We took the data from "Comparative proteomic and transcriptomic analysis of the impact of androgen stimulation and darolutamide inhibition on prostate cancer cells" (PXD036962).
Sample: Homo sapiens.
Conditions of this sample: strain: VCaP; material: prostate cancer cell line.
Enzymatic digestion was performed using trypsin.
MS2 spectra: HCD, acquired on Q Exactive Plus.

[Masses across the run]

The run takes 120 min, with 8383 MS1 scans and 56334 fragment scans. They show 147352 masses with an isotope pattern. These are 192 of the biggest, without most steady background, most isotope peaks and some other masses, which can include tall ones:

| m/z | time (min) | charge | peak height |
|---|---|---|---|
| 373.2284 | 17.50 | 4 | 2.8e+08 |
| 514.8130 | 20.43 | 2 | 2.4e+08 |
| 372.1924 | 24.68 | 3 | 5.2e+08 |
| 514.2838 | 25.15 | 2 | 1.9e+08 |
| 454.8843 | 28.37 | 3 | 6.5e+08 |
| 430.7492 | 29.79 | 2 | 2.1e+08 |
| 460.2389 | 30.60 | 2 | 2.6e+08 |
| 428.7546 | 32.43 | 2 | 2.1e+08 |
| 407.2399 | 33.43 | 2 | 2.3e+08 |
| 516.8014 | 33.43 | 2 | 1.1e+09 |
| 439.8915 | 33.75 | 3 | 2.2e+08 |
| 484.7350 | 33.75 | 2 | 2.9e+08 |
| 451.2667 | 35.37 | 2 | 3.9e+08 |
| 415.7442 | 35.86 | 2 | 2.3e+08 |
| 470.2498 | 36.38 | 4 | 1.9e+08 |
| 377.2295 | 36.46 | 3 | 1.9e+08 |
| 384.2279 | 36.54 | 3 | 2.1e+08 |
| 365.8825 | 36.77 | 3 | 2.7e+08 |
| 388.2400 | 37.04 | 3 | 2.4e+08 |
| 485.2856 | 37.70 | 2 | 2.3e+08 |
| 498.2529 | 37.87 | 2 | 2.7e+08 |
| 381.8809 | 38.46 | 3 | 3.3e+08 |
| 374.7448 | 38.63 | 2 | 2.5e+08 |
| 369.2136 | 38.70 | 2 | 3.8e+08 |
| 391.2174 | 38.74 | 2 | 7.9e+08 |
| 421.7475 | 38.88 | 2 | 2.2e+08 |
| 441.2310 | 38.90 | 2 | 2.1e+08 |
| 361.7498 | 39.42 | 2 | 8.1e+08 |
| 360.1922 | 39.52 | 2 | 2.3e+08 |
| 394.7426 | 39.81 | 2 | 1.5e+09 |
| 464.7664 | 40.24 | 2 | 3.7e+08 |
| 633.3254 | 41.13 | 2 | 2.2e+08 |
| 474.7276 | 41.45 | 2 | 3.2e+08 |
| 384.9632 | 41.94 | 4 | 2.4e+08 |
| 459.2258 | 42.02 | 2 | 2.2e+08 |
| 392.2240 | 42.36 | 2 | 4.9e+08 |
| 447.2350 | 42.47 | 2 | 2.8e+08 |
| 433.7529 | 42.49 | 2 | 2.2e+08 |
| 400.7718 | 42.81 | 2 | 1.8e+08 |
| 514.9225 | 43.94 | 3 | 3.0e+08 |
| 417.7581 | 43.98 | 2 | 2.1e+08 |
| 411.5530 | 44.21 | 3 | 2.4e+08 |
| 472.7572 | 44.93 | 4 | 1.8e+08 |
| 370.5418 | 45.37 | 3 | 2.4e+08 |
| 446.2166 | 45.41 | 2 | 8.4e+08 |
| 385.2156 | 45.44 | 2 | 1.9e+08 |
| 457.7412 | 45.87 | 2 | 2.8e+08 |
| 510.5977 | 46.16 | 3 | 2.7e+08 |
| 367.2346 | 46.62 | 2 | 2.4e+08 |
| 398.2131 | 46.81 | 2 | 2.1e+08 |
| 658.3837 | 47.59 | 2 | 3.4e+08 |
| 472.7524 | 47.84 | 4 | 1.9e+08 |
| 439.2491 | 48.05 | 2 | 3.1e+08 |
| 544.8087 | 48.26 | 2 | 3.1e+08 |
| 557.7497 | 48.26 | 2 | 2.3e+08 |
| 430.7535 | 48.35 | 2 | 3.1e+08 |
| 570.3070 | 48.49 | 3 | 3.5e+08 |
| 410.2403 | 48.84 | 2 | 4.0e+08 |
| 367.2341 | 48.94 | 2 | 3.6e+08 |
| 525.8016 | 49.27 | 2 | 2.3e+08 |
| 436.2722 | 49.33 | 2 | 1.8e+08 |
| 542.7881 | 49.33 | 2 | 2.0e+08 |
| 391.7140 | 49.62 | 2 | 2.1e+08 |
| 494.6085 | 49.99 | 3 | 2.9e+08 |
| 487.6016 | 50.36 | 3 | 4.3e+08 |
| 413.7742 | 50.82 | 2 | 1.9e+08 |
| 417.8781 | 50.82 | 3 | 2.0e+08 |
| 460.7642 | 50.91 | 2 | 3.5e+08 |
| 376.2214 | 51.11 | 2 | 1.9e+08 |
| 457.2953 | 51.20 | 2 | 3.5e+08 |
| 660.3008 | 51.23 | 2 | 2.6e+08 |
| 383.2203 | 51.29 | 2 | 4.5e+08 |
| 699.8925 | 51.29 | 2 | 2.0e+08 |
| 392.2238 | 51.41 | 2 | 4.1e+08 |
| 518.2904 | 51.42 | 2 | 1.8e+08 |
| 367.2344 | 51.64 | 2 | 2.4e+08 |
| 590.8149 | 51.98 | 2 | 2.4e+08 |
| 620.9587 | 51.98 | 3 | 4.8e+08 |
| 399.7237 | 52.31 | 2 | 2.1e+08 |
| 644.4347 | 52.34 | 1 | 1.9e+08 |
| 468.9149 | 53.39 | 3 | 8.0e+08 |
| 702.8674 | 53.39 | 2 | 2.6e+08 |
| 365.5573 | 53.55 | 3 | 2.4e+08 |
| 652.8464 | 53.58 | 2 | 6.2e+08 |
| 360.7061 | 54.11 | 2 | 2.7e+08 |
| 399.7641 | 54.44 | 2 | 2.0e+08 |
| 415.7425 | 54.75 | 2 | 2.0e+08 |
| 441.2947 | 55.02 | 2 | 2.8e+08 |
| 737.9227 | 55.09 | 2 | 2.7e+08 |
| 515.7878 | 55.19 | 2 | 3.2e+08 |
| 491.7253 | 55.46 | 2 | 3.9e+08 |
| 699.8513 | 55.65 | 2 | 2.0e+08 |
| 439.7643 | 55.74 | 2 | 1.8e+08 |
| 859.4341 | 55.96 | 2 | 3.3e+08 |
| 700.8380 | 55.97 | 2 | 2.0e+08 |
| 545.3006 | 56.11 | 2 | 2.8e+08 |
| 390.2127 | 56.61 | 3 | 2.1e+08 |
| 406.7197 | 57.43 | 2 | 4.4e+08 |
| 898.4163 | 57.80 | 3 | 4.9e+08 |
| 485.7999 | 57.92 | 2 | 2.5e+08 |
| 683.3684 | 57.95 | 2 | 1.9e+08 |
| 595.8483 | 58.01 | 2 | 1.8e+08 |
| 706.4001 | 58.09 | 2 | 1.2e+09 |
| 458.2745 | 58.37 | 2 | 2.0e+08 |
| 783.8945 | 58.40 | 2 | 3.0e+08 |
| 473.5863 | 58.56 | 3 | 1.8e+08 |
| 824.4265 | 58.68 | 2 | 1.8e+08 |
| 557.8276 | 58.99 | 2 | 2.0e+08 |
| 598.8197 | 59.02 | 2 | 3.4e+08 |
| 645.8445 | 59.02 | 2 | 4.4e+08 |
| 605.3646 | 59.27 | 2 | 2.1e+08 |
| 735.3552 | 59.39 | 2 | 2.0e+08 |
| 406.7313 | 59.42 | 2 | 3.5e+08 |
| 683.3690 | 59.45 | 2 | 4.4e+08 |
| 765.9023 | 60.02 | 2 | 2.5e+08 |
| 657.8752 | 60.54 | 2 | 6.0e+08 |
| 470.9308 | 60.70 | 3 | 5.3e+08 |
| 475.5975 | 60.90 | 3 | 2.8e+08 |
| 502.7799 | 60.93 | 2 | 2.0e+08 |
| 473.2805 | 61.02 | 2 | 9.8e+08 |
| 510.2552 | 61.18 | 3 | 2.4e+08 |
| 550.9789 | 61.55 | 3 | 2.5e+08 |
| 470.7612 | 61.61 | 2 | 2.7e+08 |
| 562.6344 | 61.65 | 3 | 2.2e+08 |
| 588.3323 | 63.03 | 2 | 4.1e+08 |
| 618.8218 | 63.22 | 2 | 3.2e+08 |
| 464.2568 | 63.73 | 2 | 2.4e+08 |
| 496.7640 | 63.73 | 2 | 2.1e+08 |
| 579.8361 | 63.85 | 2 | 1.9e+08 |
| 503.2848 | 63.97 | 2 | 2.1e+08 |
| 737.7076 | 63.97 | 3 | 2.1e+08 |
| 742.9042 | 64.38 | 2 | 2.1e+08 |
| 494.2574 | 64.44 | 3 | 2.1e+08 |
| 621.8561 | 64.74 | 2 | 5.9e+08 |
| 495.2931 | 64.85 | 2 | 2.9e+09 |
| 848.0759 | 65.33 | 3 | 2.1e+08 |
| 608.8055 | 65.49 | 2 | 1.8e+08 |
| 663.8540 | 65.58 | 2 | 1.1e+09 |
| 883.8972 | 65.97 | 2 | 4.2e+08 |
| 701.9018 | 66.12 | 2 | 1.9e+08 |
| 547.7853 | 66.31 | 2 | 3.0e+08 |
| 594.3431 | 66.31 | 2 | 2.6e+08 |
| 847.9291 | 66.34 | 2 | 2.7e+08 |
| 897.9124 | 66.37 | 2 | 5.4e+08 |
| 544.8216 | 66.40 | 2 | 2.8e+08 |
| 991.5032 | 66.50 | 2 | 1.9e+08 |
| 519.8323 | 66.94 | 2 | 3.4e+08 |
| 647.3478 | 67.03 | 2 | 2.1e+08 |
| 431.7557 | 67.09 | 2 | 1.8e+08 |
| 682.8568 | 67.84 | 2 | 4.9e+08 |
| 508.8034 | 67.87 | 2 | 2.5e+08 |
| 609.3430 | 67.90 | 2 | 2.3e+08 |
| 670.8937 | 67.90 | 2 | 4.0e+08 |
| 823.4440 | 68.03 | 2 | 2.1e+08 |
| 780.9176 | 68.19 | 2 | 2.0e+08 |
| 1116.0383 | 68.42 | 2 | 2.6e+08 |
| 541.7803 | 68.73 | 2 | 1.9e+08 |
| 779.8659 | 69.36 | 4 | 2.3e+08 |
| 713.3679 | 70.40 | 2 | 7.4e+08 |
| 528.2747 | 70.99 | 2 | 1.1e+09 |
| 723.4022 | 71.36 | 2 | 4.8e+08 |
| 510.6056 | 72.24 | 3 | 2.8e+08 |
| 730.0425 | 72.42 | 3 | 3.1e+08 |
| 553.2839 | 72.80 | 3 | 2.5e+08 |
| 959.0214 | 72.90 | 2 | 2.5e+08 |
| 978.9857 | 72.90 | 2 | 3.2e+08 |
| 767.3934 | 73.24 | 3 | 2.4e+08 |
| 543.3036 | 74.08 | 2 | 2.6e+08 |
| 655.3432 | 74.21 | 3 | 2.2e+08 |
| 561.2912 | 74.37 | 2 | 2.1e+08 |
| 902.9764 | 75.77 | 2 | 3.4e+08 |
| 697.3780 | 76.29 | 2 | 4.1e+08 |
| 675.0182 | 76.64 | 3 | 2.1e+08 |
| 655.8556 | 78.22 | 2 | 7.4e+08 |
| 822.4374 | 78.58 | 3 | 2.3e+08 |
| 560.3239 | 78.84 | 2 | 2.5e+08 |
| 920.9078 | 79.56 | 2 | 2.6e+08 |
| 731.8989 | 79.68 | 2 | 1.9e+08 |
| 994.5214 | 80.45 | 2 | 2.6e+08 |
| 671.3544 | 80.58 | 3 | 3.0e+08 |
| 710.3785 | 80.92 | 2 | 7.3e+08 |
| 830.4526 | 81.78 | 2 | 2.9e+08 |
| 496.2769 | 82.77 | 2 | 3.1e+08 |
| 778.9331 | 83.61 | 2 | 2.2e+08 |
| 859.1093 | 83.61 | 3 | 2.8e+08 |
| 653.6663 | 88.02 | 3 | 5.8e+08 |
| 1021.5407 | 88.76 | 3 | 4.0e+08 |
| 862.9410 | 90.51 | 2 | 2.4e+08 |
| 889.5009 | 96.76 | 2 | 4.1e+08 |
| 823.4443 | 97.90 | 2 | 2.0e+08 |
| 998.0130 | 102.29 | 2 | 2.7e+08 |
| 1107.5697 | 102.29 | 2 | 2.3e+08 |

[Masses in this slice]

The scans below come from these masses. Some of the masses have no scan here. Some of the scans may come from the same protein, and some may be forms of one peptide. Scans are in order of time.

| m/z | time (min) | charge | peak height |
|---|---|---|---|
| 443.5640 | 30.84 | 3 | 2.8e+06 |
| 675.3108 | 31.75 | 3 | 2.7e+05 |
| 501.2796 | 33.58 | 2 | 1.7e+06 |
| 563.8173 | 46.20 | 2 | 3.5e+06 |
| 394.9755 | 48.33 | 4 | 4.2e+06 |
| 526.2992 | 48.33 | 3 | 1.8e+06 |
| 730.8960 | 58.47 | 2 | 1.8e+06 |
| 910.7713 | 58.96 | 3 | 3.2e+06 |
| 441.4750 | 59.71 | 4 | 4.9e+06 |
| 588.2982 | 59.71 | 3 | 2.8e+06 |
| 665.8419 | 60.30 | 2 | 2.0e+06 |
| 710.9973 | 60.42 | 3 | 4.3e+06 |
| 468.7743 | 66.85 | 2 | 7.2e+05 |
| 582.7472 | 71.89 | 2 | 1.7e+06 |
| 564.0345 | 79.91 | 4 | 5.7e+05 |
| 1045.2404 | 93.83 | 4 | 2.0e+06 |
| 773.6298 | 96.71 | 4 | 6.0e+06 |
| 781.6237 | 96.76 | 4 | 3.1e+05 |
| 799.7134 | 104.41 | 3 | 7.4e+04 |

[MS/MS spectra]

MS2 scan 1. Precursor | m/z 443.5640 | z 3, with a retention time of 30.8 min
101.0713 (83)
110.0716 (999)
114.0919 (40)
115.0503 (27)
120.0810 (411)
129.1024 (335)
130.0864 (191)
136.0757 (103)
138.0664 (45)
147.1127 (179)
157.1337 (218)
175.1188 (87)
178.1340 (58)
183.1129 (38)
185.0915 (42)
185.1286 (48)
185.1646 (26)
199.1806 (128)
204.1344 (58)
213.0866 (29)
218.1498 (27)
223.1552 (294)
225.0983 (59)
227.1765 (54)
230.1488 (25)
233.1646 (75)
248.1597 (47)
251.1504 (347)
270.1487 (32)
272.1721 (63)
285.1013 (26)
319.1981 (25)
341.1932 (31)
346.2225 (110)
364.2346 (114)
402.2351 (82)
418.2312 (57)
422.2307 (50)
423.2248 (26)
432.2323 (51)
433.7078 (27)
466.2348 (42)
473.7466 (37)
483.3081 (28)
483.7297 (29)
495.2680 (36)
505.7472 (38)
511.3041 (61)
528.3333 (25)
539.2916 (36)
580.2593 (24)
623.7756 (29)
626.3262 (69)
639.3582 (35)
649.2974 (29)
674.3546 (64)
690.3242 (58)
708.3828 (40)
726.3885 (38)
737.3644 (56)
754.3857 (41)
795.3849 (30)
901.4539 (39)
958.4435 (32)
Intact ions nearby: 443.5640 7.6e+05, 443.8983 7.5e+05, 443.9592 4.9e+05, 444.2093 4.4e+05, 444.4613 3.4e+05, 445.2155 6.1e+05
Proposed peptides:
#1 HLLFQSHM[+15.9949]ATK, probability 99%
Source protein: Septin-10 (SEPTIN10, Q9P0V9)
What each peak is:
110.0716  immonium H
120.0810  immonium F
251.1504  b2
129.1024  y1-H2O
223.1552  a2
130.0864  y1-NH3
147.1127  y1
199.1806  LL-CO internal
364.2346  b3
346.2225  b3-H2O
101.0713  immonium Q
402.2351  y4-CH4SO
626.3262  y6-CH4SO
511.3041  b4
225.0983  SH internal
690.3242  y6
227.1765  LL internal
432.2323  b7²⁺
422.2307  precursor-CH4SO³⁺
248.1597  y2
466.2348  y4
754.3857  y7-CH4SO
708.3828  b6-H2O
901.4539  y8-CH4SO
505.7472  b8²⁺
726.3885  b6
539.2916  y5-CH4SO
639.3582  b5
483.3081  a4
423.2248  b7-H2O²⁺
285.1013  HM[+15.9949] internal
319.1981  y3
230.1488  y2-H2O

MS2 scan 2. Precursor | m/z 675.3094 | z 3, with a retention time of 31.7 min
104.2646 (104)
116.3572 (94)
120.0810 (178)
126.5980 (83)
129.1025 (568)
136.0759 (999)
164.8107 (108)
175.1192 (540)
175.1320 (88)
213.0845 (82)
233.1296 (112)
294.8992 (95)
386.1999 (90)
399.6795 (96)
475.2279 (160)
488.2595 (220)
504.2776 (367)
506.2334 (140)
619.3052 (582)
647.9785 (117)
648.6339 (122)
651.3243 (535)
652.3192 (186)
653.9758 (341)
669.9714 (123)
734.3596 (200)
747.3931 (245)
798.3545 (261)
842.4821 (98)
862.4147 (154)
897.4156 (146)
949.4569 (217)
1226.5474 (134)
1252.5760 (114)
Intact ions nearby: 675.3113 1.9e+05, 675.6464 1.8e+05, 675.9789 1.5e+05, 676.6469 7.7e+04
Proposed peptides:
#1 RPYAYM[+15.9949]YNSDKDTVER, probability 99%
Source protein: Kinesin-like protein KIF1A (KIF1A, Q12756)
What each peak is:
136.0759  immonium Y
619.3052  y5
175.1192  y1
651.3243  b5
504.2776  y4
653.9758  precursor-CH4SO³⁺
798.3545  b6
747.3931  y6
488.2595  b4
949.4569  y8
734.3596  b6-CH4SO
475.2279  y8²⁺
862.4147  y7
897.4156  b7-CH4SO
1226.5474  y10
399.6795  b6²⁺
386.1999  y3-NH3

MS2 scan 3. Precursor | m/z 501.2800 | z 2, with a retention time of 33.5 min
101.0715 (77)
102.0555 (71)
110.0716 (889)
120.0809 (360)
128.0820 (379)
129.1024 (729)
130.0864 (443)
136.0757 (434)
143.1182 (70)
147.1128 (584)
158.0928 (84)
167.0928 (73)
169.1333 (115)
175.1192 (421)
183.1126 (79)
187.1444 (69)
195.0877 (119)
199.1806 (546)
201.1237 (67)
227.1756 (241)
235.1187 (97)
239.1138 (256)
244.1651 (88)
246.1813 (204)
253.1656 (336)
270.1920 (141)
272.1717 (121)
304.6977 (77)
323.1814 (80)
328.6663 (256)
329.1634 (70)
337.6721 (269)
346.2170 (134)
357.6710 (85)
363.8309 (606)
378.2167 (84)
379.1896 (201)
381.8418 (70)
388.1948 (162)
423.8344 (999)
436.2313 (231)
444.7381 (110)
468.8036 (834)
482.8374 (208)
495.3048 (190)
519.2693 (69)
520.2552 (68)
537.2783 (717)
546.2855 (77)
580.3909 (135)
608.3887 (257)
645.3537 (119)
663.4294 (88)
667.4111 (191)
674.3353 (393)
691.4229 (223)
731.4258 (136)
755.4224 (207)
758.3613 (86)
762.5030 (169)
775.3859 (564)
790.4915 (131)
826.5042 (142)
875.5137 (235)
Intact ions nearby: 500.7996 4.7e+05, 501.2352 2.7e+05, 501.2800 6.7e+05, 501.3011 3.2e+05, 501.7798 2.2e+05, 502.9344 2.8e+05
Proposed peptides:
#1 LLTHTFNR, probability 99%
Source protein: Kinesin-like protein KIF1A (KIF1A, Q12756) (or a close relative)
What each peak is:
110.0716  immonium H
537.2783  y4
775.3859  y6
199.1806  a2
175.1192  y1
674.3353  y5
120.0809  immonium F
337.6721  y5²⁺
328.6663  y5-H2O²⁺
227.1756  b2
436.2313  y3
379.1896  y6-H2O²⁺
388.1948  y6²⁺
444.7381  y7²⁺
758.3613  y6-NH3
158.0928  y1-NH3
519.2693  y4-H2O
520.2552  y4-NH3

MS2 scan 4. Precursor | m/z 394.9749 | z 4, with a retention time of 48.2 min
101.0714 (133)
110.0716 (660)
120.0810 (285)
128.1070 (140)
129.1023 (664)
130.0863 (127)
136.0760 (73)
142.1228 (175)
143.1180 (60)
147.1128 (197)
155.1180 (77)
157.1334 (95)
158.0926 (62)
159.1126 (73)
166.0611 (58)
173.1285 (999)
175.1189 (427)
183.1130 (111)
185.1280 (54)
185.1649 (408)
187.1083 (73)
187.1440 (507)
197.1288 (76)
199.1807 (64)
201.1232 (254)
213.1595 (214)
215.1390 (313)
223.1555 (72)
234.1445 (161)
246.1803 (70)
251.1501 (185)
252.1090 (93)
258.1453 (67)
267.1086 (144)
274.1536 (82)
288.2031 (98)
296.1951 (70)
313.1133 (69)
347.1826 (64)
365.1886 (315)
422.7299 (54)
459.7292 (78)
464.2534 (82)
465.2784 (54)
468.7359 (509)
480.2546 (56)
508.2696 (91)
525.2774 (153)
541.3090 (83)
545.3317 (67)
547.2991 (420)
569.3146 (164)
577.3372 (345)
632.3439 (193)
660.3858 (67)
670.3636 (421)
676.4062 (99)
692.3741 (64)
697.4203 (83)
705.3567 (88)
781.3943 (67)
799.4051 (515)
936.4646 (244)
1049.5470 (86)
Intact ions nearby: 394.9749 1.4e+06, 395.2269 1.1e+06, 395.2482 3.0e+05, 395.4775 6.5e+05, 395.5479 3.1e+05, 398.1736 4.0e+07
Proposed peptides:
#1 ITVTLLHETGSHIR, probability 99%
Source protein: Kinesin-like protein KIF1A (KIF1A, Q12756)
What each peak is:
110.0716  immonium H
799.4051  y7
468.7359  y8²⁺
187.1440  a2
175.1189  y1
670.3636  y6
215.1390  b2
936.4646  y8
632.3439  y11²⁺
569.3146  y5
525.2774  y9²⁺
288.2031  y2
1049.5470  y9
459.7292  y8-H2O²⁺
197.1288  b2-H2O
296.1951  b3-H2O
781.3943  y7-H2O
158.0926  y1-NH3
465.2784  TLLH internal

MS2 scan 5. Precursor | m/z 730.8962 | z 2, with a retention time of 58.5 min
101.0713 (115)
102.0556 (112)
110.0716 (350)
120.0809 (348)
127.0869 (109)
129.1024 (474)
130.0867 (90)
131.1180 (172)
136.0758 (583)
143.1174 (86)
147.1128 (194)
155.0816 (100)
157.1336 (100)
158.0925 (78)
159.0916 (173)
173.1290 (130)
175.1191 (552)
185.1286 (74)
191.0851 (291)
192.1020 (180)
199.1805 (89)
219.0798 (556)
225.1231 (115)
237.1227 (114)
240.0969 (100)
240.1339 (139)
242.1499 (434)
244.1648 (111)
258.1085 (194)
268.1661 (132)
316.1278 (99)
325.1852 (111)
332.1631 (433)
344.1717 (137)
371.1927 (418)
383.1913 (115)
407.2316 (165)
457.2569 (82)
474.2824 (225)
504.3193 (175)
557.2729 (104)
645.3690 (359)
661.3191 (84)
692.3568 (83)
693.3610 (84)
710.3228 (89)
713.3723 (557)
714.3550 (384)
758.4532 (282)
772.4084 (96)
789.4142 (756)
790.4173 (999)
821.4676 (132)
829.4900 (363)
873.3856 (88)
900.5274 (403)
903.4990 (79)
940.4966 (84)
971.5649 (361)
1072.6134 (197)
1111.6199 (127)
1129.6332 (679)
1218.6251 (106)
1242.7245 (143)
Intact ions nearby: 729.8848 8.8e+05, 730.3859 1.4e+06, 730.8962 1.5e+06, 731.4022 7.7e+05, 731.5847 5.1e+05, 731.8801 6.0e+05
Proposed peptides:
#1 M[+15.9949]ALGTAAALGSNVIR, probability 99%
Source protein: Melanophilin (MLPH, Q9BV36)
What each peak is:
1129.6332  y12
219.0798  b2
175.1191  y1
242.1499  ALG internal
332.1631  b3
900.5274  y9
829.4900  y8
971.5649  y10
645.3690  y6
191.0851  a2
758.4532  y7
1072.6134  y11
1242.7245  y13
268.1661  b3-CH4SO
1111.6199  y12-H2O
325.1852  b4-CH4SO
155.0816  b2-CH4SO
158.0925  y1-NH3

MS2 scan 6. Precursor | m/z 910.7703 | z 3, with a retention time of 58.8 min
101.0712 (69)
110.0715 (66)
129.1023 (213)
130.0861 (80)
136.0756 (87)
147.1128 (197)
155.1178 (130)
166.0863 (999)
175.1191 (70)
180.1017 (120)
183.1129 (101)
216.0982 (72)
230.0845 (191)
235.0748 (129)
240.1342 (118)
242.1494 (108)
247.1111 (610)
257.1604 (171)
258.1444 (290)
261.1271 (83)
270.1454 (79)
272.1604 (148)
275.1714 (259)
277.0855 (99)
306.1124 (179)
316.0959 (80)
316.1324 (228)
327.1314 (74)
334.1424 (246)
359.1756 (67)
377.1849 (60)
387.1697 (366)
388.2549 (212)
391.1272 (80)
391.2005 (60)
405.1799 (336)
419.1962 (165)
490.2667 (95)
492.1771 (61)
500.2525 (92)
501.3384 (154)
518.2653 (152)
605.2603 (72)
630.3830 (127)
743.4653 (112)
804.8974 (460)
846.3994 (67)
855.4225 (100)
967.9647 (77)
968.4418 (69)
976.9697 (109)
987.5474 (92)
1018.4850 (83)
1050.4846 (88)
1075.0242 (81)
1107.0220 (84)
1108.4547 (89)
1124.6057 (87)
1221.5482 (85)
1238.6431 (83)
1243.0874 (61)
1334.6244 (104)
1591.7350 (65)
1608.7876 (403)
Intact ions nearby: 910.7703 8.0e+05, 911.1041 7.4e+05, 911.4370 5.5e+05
Proposed peptides:
#1 VM[+15.9949]SAILM[+15.9949]ENTPGSENHEDIELLQK, probability 99%
Source protein: TOM1-like protein 1 (TOM1L1, O75674)
What each peak is:
247.1111  b2
804.8974  y14²⁺
1608.7876  y14
387.1697  b4-H2O
405.1799  b4
258.1444  y2-NH3
275.1714  y2
334.1424  b3
316.1324  b3-H2O
129.1023  y1-H2O
388.2549  y3
147.1128  y1
306.1124  M[+15.9949]SA internal
257.1604  y2-H2O
419.1962  M[+15.9949]SAI internal
501.3384  y4
518.2653  b5
272.1604  SAI internal
235.0748  M[+15.9949]S internal
630.3830  y5
743.4653  y6
976.9697  y17²⁺
242.1494  LQ internal
183.1129  b2-CH4SO
855.4225  y15²⁺
277.0855  M[+15.9949]E internal
490.2667  a5
500.2525  b5-H2O
987.5474  y8
1050.4846  y18²⁺
1124.6057  y9
1107.0220  y19²⁺
1018.4850  y18-CH4SO²⁺
261.1271  LM[+15.9949] internal
1238.6431  y10
1075.0242  y19-CH4SO²⁺
130.0861  y1-NH3
391.1272  M[+15.9949]EN internal
270.1454  b3-CH4SO
967.9647  y17-H2O²⁺
216.0982  NT internal
968.4418  y17-NH3²⁺
101.0712  immonium Q
110.0715  immonium H
492.1771  M[+15.9949]ENT internal
377.1849  a4

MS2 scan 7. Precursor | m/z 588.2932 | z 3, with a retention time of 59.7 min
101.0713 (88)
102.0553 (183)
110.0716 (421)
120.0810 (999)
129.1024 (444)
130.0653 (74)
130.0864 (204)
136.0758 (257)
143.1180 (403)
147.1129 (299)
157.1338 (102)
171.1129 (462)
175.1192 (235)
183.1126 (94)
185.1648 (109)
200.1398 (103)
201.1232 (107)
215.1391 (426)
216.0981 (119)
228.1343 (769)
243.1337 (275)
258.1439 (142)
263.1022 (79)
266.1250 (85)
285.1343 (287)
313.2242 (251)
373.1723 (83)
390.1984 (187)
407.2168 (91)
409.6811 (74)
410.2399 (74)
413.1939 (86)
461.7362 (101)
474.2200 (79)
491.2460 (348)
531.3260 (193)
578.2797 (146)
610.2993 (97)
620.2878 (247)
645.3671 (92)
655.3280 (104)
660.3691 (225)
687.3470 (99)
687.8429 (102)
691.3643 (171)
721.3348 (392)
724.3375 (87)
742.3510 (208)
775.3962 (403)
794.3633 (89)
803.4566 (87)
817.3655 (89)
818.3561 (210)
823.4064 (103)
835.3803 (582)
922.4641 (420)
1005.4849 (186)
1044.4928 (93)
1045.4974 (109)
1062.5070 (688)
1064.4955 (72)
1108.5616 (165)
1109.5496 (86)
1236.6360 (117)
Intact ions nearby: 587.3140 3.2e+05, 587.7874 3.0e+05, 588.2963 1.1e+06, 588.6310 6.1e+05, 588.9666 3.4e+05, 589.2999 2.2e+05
Proposed peptides:
#1 LEFHQSVFDELRDK, probability 90%
Source protein: Negative elongation factor B (NELFB, Q8WX92)
What each peak is:
120.0810  immonium F
129.1024  y1-H2O
215.1391  a2
110.0716  immonium H
922.4641  y7
775.3962  y6
147.1129  y1
243.1337  b2
660.3691  y5
742.3510  b6
130.0864  y1-NH3
531.3260  y4
390.1984  b3
102.0553  immonium E
1108.5616  y9
1236.6360  y10
655.3280  b5
823.4064  b7-H2O
687.8429  y11²⁺ isotope
461.7362  y7²⁺
687.3470  y11²⁺
610.2993  y10-NH3²⁺
101.0713  immonium Q
724.3375  b6-H2O
413.1939  FHQ internal

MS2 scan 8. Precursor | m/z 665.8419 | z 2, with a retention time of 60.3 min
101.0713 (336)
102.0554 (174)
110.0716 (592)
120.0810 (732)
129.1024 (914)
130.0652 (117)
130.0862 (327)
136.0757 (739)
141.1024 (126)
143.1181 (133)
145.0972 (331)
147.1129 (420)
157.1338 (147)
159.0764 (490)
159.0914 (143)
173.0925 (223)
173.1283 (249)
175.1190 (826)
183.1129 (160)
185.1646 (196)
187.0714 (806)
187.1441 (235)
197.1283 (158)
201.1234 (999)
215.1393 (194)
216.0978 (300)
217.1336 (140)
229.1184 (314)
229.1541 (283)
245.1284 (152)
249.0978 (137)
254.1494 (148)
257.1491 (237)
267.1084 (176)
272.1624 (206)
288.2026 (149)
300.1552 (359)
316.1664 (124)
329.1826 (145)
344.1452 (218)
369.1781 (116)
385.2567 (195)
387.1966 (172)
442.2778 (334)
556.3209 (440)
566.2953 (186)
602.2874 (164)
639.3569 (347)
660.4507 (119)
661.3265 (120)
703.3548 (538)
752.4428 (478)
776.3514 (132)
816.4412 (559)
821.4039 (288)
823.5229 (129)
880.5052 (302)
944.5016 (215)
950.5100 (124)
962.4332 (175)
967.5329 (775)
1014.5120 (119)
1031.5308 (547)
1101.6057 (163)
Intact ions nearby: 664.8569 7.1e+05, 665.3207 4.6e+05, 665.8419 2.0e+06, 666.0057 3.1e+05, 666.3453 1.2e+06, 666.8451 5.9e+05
Proposed peptides:
#1 DALSQLM[+15.9949]NGPIR, probability 99%
Source protein: Retinoid-inducible serine carboxypeptidase (SCPEP1, Q9HB40)
What each peak is:
175.1190  y1
187.0714  b2
967.5329  y9-CH4SO
816.4412  y7
1031.5308  y9
703.3548  y6
159.0764  a2
752.4428  y7-CH4SO
556.3209  y5
300.1552  b3
639.3569  y6-CH4SO
101.0713  immonium Q
442.2778  y4
880.5052  y8-CH4SO
944.5016  y8
272.1624  a3
385.2567  y3
288.2026  y2
329.1826  LSQ internal
1014.5120  y9-NH3
369.1781  b4-H2O

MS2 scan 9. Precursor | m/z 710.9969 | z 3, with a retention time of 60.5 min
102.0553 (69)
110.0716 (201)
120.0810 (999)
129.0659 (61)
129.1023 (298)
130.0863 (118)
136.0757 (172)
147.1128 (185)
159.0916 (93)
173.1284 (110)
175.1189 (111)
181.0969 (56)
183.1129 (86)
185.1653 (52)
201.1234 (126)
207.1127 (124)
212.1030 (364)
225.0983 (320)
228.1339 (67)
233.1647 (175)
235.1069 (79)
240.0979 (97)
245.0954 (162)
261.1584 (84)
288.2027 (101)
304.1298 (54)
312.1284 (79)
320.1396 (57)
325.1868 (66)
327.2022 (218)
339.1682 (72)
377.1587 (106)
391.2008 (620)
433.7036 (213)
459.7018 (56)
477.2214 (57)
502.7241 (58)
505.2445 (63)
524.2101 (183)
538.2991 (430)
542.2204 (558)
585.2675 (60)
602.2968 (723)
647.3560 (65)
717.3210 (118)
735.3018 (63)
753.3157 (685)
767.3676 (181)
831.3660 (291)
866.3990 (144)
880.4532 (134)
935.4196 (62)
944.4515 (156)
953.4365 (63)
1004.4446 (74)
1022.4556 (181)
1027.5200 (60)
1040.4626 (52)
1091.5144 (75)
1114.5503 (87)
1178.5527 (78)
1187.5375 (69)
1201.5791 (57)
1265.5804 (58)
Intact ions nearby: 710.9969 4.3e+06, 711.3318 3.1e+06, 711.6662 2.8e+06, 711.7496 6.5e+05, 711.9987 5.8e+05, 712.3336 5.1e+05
Proposed peptides:
#1 SHSTEPNLSSFLNDPNPM[+15.9949]K, probability 99%
Source protein: LIM and calponin homology domains-containing protein 1 (LIMCH1, Q9UPQ0)
What each peak is:
120.0810  immonium F
602.2968  y5
753.3157  b7
391.2008  y3
542.2204  b5
538.2991  y5-CH4SO
212.1030  PN internal
225.0983  b2
129.1023  y1-H2O
831.3660  y7
327.2022  y3-CH4SO
433.7036  b8²⁺
110.0716  immonium H
147.1128  y1
524.2101  b5-H2O
767.3676  y7-CH4SO
233.1647  FL-CO internal
245.0954  PM[+15.9949] internal
944.4515  y8
866.3990  b8
880.4532  y8-CH4SO
201.1234  LS internal
207.1127  SF-CO internal
130.0863  y1-NH3
717.3210  y6
173.1284  LS-CO internal
377.1587  b7²⁺
1114.5503  y10-CH4SO
183.1129  LS-H2O internal
261.1584  FL internal
235.1069  SF internal
312.1284  b3
1178.5527  y10
1091.5144  y9
1187.5375  b11
102.0553  immonium E
228.1339  NL internal
325.1868  PNL internal
953.4365  b9
735.3018  b7-H2O
505.2445  y4
935.4196  b9-H2O
585.2675  y5-NH3
1027.5200  y9-CH4SO
1265.5804  y11
477.2214  b9²⁺
1201.5791  y11-CH4SO
320.1396  b6²⁺
1040.4626  b10

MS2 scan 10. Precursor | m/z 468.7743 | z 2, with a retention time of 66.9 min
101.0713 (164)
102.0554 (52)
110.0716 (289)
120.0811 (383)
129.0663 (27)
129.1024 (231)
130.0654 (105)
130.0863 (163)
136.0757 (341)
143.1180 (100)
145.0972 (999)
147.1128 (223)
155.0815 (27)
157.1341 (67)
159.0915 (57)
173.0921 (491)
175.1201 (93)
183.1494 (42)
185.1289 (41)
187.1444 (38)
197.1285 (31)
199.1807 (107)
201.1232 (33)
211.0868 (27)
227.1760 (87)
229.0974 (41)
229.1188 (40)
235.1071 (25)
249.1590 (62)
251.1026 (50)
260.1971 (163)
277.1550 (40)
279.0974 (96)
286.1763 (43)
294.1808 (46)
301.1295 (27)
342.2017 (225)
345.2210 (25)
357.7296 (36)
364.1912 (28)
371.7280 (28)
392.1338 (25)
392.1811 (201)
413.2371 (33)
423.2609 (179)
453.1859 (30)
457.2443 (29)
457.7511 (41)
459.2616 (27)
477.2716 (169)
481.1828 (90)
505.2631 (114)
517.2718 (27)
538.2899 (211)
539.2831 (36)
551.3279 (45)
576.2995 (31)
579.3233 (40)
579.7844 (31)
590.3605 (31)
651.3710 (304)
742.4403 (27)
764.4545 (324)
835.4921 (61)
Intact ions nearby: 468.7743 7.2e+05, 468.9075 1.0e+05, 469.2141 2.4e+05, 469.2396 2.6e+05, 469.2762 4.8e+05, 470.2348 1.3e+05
Proposed peptides:
#1 TALLDYIK, probability 99%
Source protein: Spatacsin (SPG11, Q96JI7)
What each peak is:
145.0972  a2
173.0921  b2
136.0757  immonium Y
764.4545  y6
651.3710  y5
129.1024  y1-H2O
342.2017  LLD internal
147.1128  y1
538.2899  y4
392.1811  LDY internal
423.2609  y3
130.0863  y1-NH3
260.1971  y2
505.2631  LLDY internal
199.1807  LL-CO internal
279.0974  DY internal
227.1760  LL internal
157.1341  AL-CO internal
249.1590  YI-CO internal
835.4921  y7
251.1026  DY-CO internal
286.1763  b3
185.1289  AL internal
229.1188  LD internal
277.1550  YI internal
413.2371  ALLD internal
201.1232  LD-CO internal
155.0815  b2-H2O

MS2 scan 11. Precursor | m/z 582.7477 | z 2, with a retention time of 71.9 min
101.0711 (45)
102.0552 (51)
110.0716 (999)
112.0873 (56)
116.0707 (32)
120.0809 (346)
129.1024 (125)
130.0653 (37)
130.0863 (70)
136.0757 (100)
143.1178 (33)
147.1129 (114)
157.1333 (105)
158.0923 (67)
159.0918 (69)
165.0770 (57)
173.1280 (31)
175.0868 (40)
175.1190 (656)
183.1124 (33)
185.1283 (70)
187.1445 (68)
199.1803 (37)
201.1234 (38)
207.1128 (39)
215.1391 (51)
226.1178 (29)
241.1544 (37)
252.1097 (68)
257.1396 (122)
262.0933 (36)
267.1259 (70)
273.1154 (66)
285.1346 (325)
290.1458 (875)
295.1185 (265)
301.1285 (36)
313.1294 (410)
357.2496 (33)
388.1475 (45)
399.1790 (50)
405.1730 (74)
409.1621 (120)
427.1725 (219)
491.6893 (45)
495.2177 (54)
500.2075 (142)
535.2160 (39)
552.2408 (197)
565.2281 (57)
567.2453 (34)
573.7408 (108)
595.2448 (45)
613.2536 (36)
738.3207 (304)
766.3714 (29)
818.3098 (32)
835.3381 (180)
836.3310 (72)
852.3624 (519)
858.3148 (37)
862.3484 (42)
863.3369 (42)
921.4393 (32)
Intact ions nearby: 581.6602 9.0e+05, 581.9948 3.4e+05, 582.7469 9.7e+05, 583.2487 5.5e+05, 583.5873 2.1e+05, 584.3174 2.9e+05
Proposed peptides:
#1 [+27.9949]-FHNWFDDR, probability 90%
Source protein: Dolichyl-diphosphooligosaccharide--protein glycosyltransferase subunit STT3A (STT3A, P46977)
What each peak is:
110.0716  immonium H
290.1458  y2
175.1190  y1
852.3624  y6
313.1294  b2
120.0809  immonium F
285.1346  a2
738.3207  y5
295.1185  b2-H2O
427.1725  b3
552.2408  y4
835.3381  y6-NH3
409.1621  b3-H2O
573.7408  precursor-H2O²⁺
405.1730  y3
159.0918  immonium W
252.1097  HN internal
158.0923  y1-NH3
112.0873  immonium R-NH3
495.2177  y7²⁺
399.1790  a3
595.2448  b4-H2O
388.1475  y3-NH3
535.2160  y4-NH3
858.3148  b6-NH3
301.1285  NW internal
613.2536  b4

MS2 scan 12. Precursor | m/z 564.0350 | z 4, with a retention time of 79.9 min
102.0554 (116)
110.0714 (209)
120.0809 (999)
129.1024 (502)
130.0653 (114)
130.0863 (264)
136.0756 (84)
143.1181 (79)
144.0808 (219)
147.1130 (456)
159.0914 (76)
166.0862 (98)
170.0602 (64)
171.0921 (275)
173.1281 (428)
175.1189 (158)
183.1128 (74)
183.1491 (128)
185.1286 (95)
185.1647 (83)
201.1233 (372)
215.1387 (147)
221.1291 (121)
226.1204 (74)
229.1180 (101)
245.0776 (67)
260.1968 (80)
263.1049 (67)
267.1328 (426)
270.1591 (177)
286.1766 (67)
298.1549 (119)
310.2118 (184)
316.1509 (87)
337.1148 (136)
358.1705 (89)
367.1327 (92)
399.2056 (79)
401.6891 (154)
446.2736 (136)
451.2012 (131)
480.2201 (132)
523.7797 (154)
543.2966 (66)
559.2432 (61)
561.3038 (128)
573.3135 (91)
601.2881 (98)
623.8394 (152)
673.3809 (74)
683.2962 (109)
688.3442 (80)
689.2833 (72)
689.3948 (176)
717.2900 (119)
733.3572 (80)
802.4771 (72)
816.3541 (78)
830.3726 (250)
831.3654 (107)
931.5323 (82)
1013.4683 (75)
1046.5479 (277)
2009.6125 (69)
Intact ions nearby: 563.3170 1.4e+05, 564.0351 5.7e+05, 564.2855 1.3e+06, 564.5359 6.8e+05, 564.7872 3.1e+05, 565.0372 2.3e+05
Proposed peptides: no confident match

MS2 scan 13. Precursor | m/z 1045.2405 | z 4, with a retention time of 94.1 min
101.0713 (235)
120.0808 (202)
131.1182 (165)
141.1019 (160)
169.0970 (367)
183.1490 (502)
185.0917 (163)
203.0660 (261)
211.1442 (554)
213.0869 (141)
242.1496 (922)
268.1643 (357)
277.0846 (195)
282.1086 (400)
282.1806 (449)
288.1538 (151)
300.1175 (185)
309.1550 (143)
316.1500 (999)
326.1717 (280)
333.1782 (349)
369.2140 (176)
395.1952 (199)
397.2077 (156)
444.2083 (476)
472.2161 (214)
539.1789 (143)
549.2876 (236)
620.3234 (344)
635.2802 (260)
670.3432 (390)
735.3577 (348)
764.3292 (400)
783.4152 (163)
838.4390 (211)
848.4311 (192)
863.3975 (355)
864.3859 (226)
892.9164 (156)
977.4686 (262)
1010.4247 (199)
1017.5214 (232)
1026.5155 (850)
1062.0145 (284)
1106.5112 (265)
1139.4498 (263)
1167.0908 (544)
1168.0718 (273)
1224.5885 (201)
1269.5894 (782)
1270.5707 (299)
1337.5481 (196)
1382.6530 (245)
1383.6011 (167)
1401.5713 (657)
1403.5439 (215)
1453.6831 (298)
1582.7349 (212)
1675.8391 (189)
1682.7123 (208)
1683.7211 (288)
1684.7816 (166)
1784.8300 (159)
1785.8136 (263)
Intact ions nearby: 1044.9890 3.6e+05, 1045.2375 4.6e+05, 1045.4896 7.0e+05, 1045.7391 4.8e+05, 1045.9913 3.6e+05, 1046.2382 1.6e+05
Proposed peptides:
#1 SDLQPPNYYEVM[+15.9949]EFDPLAPAVTTEAIYEEIDAHQHK at M+1, probability 90%
#2 SDLQPPN[+0.9840]YYEVM[+15.9949]EFDPLAPAVTTEAIYEEIDAHQHK, probability 5%
A deamidated peptide is hard to tell from a heavier isotope of the unmodified one.
Source protein: TOM1-like protein 1 (TOM1L1, O75674)
What each peak is, taking the likeliest candidate:
316.1500  b3
1026.5155  y18²⁺
1269.5894  y10
1167.0908  y21²⁺
444.2083  b4
282.1806  PLA internal
268.1643  PAV internal
735.3577  y6
620.3234  y5
1453.6831  y12
1062.0145  y19²⁺
1106.5112  y9
977.4686  y8
203.0660  b2
635.2802  y10²⁺
1382.6530  y11
549.2876  y4
101.0713  immonium Q
472.2161  PPNY internal
1582.7349  y13
120.0808  immonium F
1224.5885  y22²⁺
395.1952  y3-NH3
848.4311  y7
1784.8300  y15
397.2077  DPLA internal
892.9164  y15²⁺
288.1538  a3
309.1550  PPN internal
539.1789  M[+15.9949]EFD internal

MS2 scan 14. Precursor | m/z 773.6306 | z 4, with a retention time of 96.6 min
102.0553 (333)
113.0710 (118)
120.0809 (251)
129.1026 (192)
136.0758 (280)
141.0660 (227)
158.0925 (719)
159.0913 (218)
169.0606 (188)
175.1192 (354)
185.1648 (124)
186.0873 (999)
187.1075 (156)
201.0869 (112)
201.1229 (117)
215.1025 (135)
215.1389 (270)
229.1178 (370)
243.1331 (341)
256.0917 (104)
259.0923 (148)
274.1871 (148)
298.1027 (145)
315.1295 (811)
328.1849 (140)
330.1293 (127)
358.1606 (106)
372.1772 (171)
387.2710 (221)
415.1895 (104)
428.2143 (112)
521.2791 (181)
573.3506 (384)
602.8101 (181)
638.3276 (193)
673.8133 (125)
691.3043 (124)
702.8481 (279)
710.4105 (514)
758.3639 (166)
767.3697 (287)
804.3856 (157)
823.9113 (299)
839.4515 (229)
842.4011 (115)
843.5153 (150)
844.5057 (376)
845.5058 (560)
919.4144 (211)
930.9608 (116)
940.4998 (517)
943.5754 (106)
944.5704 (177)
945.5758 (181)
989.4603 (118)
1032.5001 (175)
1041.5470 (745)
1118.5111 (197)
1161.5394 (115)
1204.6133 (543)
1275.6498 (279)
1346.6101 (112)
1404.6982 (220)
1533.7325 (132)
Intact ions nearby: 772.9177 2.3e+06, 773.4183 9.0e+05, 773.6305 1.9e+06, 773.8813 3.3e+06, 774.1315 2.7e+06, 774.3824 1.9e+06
Proposed peptides:
#1 NAEIGNKDFELDVLEEAYTTEHWLVR, probability 99%
Source protein: Dolichyl-diphosphooligosaccharide--protein glycosyltransferase subunit STT3A (STT3A, P46977)
What each peak is:
186.0873  b2
315.1295  b3
1041.5470  y8
158.0925  a2
1204.6133  y9
940.4998  y7
710.4105  y5
573.3506  y4
229.1178  LD internal
175.1192  y1
243.1331  EI internal
102.0553  immonium E
823.9113  y13²⁺
767.3697  y12²⁺
136.0758  immonium Y
702.8481  y11²⁺
1275.6498  y10
215.1389  EI-CO internal
120.0809  immonium F
839.4515  y6
387.2710  y3
1404.6982  y11
159.0913  immonium W
1118.5111  b10
638.3276  y10²⁺
169.0606  b2-NH3
521.2791  y8²⁺
602.8101  y9²⁺
372.1772  LEE internal
758.3639  y12-H2O²⁺
187.1075  DV-CO internal
259.0923  EE internal
274.1871  y2
298.1027  b3-NH3
328.1849  LDV internal
215.1025  DV internal
1533.7325  y12
330.1293  EEA internal
673.8133  b12²⁺
989.4603  b9
201.1229  LD-CO internal
930.9608  y15²⁺
842.4011  b8
201.0869  AE internal
428.2143  b4
1346.6101  b12
358.1606  ELD internal

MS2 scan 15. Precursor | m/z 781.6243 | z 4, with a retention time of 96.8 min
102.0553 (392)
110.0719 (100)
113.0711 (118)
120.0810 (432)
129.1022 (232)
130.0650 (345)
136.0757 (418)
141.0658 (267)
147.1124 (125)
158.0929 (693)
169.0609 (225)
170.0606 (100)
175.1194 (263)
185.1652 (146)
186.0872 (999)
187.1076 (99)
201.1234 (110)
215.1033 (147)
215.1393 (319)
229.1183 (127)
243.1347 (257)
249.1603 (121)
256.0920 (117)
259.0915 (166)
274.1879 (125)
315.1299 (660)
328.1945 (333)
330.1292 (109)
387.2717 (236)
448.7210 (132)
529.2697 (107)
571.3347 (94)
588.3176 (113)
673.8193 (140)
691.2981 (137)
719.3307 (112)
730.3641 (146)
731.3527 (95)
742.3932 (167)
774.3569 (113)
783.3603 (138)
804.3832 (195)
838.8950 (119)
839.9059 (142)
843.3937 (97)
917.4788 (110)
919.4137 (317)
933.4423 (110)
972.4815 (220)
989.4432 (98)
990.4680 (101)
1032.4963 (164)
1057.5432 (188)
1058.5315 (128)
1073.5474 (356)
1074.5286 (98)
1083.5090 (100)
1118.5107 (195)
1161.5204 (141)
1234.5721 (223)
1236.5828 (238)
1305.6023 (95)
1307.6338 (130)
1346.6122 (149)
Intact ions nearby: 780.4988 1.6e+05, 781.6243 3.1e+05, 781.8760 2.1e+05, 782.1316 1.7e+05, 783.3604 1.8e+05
Against scan 14, the neutral mass is about 31.97 Da heavier. The peaks in common include that scan's b2, b3, b10, b12, b12²⁺, y1, y2 and y3. Moved by the same mass, divided by the ion's charge: scan 14's y5 to 742.3932, y7 to 972.4815, y9 to 1236.5828, y10 to 1307.6338, y12²⁺ to 783.3603.
Proposed peptides:
#1 NAEIGNKDFELDVLEEAYTTEHW[+31.9898]LVR, probability 90%
Source protein: Dolichyl-diphosphooligosaccharide--protein glycosyltransferase subunit STT3A (STT3A, P46977)
What each peak is:
186.0872  b2
158.0929  a2
315.1299  b3
120.0810  immonium F
136.0757  immonium Y
102.0553  immonium E
1073.5474  y8
215.1393  EI-CO internal
175.1194  y1
243.1347  EI internal
1236.5828  y9
387.2717  y3
169.0609  b2-NH3
972.4815  y7
1118.5107  b10
742.3932  y5
259.0915  EE internal
1346.6122  b12
215.1033  DV internal
839.9059  y13²⁺
673.8193  b12²⁺
783.3603  y12²⁺
1307.6338  y10
229.1183  LD internal
274.1879  y2
588.3176  y4-NH3
774.3569  y12-H2O²⁺
201.1234  LD-CO internal
330.1292  EEA internal
110.0719  immonium H
187.1076  DV-CO internal

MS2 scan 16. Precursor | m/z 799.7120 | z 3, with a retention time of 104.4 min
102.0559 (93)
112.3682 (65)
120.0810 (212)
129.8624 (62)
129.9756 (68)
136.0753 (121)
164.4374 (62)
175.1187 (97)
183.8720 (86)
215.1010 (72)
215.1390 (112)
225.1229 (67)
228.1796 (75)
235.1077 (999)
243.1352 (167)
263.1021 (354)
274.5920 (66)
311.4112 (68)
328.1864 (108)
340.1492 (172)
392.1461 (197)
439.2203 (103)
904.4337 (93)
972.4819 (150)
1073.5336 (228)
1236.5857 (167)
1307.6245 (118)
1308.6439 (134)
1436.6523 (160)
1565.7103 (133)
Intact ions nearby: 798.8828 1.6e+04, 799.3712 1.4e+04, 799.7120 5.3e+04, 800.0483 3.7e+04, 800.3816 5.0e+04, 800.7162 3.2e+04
Compared with scan 15, the neutral mass is about 726.35 Da lighter. Recurring here: scan 15's y1, y7, y8, y9 and y10. Shifted by that mass: that scan's b10 to 392.1461 (b3 here).
Proposed peptides:
#1 DFELDVLEEAYTTEHW[+31.9898]LVR, probability 80%
Source protein: Dolichyl-diphosphooligosaccharide--protein glycosyltransferase subunit STT3A (STT3A, P46977), if the peptide is right
What each peak is:
235.1077  a2
263.1021  b2
1073.5336  y8
120.0810  immonium F
392.1461  b3
1236.5857  y9
1436.6523  y11
972.4819  y7
1565.7103  y12
136.0753  immonium Y
1307.6245  y10
328.1864  LDV internal
175.1187  y1
215.1010  DV internal

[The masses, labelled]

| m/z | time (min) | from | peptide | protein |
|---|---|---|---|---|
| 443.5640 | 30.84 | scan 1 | HLLFQSHM[+15.9949]ATK | SEPTIN10 |
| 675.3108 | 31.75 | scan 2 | RPYAYM[+15.9949]YNSDKDTVER | KIF1A |
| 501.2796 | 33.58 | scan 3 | LLTHTFNR | KIF1A (or a close relative) |
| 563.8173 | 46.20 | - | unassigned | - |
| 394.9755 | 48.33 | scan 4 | ITVTLLHETGSHIR | KIF1A |
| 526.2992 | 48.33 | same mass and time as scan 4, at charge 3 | ITVTLLHETGSHIR | KIF1A |
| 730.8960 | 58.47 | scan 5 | M[+15.9949]ALGTAAALGSNVIR | MLPH |
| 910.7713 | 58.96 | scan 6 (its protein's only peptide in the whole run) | VM[+15.9949]SAILM[+15.9949]ENTPGSENHEDIELLQK | TOM1L1 (rests on one peptide) |
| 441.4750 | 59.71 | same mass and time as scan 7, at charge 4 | LEFHQSVFDELRDK | NELFB |
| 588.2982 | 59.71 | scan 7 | LEFHQSVFDELRDK | NELFB |
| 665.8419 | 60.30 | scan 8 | DALSQLM[+15.9949]NGPIR | SCPEP1 |
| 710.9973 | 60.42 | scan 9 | SHSTEPNLSSFLNDPNPM[+15.9949]K | LIMCH1 |
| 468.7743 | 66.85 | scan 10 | TALLDYIK | SPG11 |
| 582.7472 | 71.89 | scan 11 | [+27.9949]-FHNWFDDR | STT3A |
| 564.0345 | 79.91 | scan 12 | unassigned | - |
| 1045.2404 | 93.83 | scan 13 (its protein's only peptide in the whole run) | SDLQPPNYYEVM[+15.9949]EFDPLAPAVTTEAIYEEIDAHQHK at M+1 | TOM1L1 (rests on one peptide) |
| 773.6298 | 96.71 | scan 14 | NAEIGNKDFELDVLEEAYTTEHWLVR | STT3A |
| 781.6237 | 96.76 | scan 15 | NAEIGNKDFELDVLEEAYTTEHW[+31.9898]LVR | STT3A |
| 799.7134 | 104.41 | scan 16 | DFELDVLEEAYTTEHW[+31.9898]LVR (uncertain) | STT3A, if the peptide is right |

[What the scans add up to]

- Scans 2, 3 and 4: 3 peptides of Kinesin-like protein KIF1A (KIF1A, Q12756). These scans cover residues 1177-1190, 1458-1465 and 1601-1616 of its 1690 residues. 1 of the peptides could also come from a close relative.
- Scans 6 and 13: 2 peptides of TOM1-like protein 1 (TOM1L1, O75674). These scans cover residues 218-241 and 434-469 of its 476 residues.
- Scans 11, 14 and 15: 2 peptides of Dolichyl-diphosphooligosaccharide--protein glycosyltransferase subunit STT3A (STT3A, P46977). These scans cover residues 68-75 and 665-690 of its 705 residues. Scan 16 may belong here too.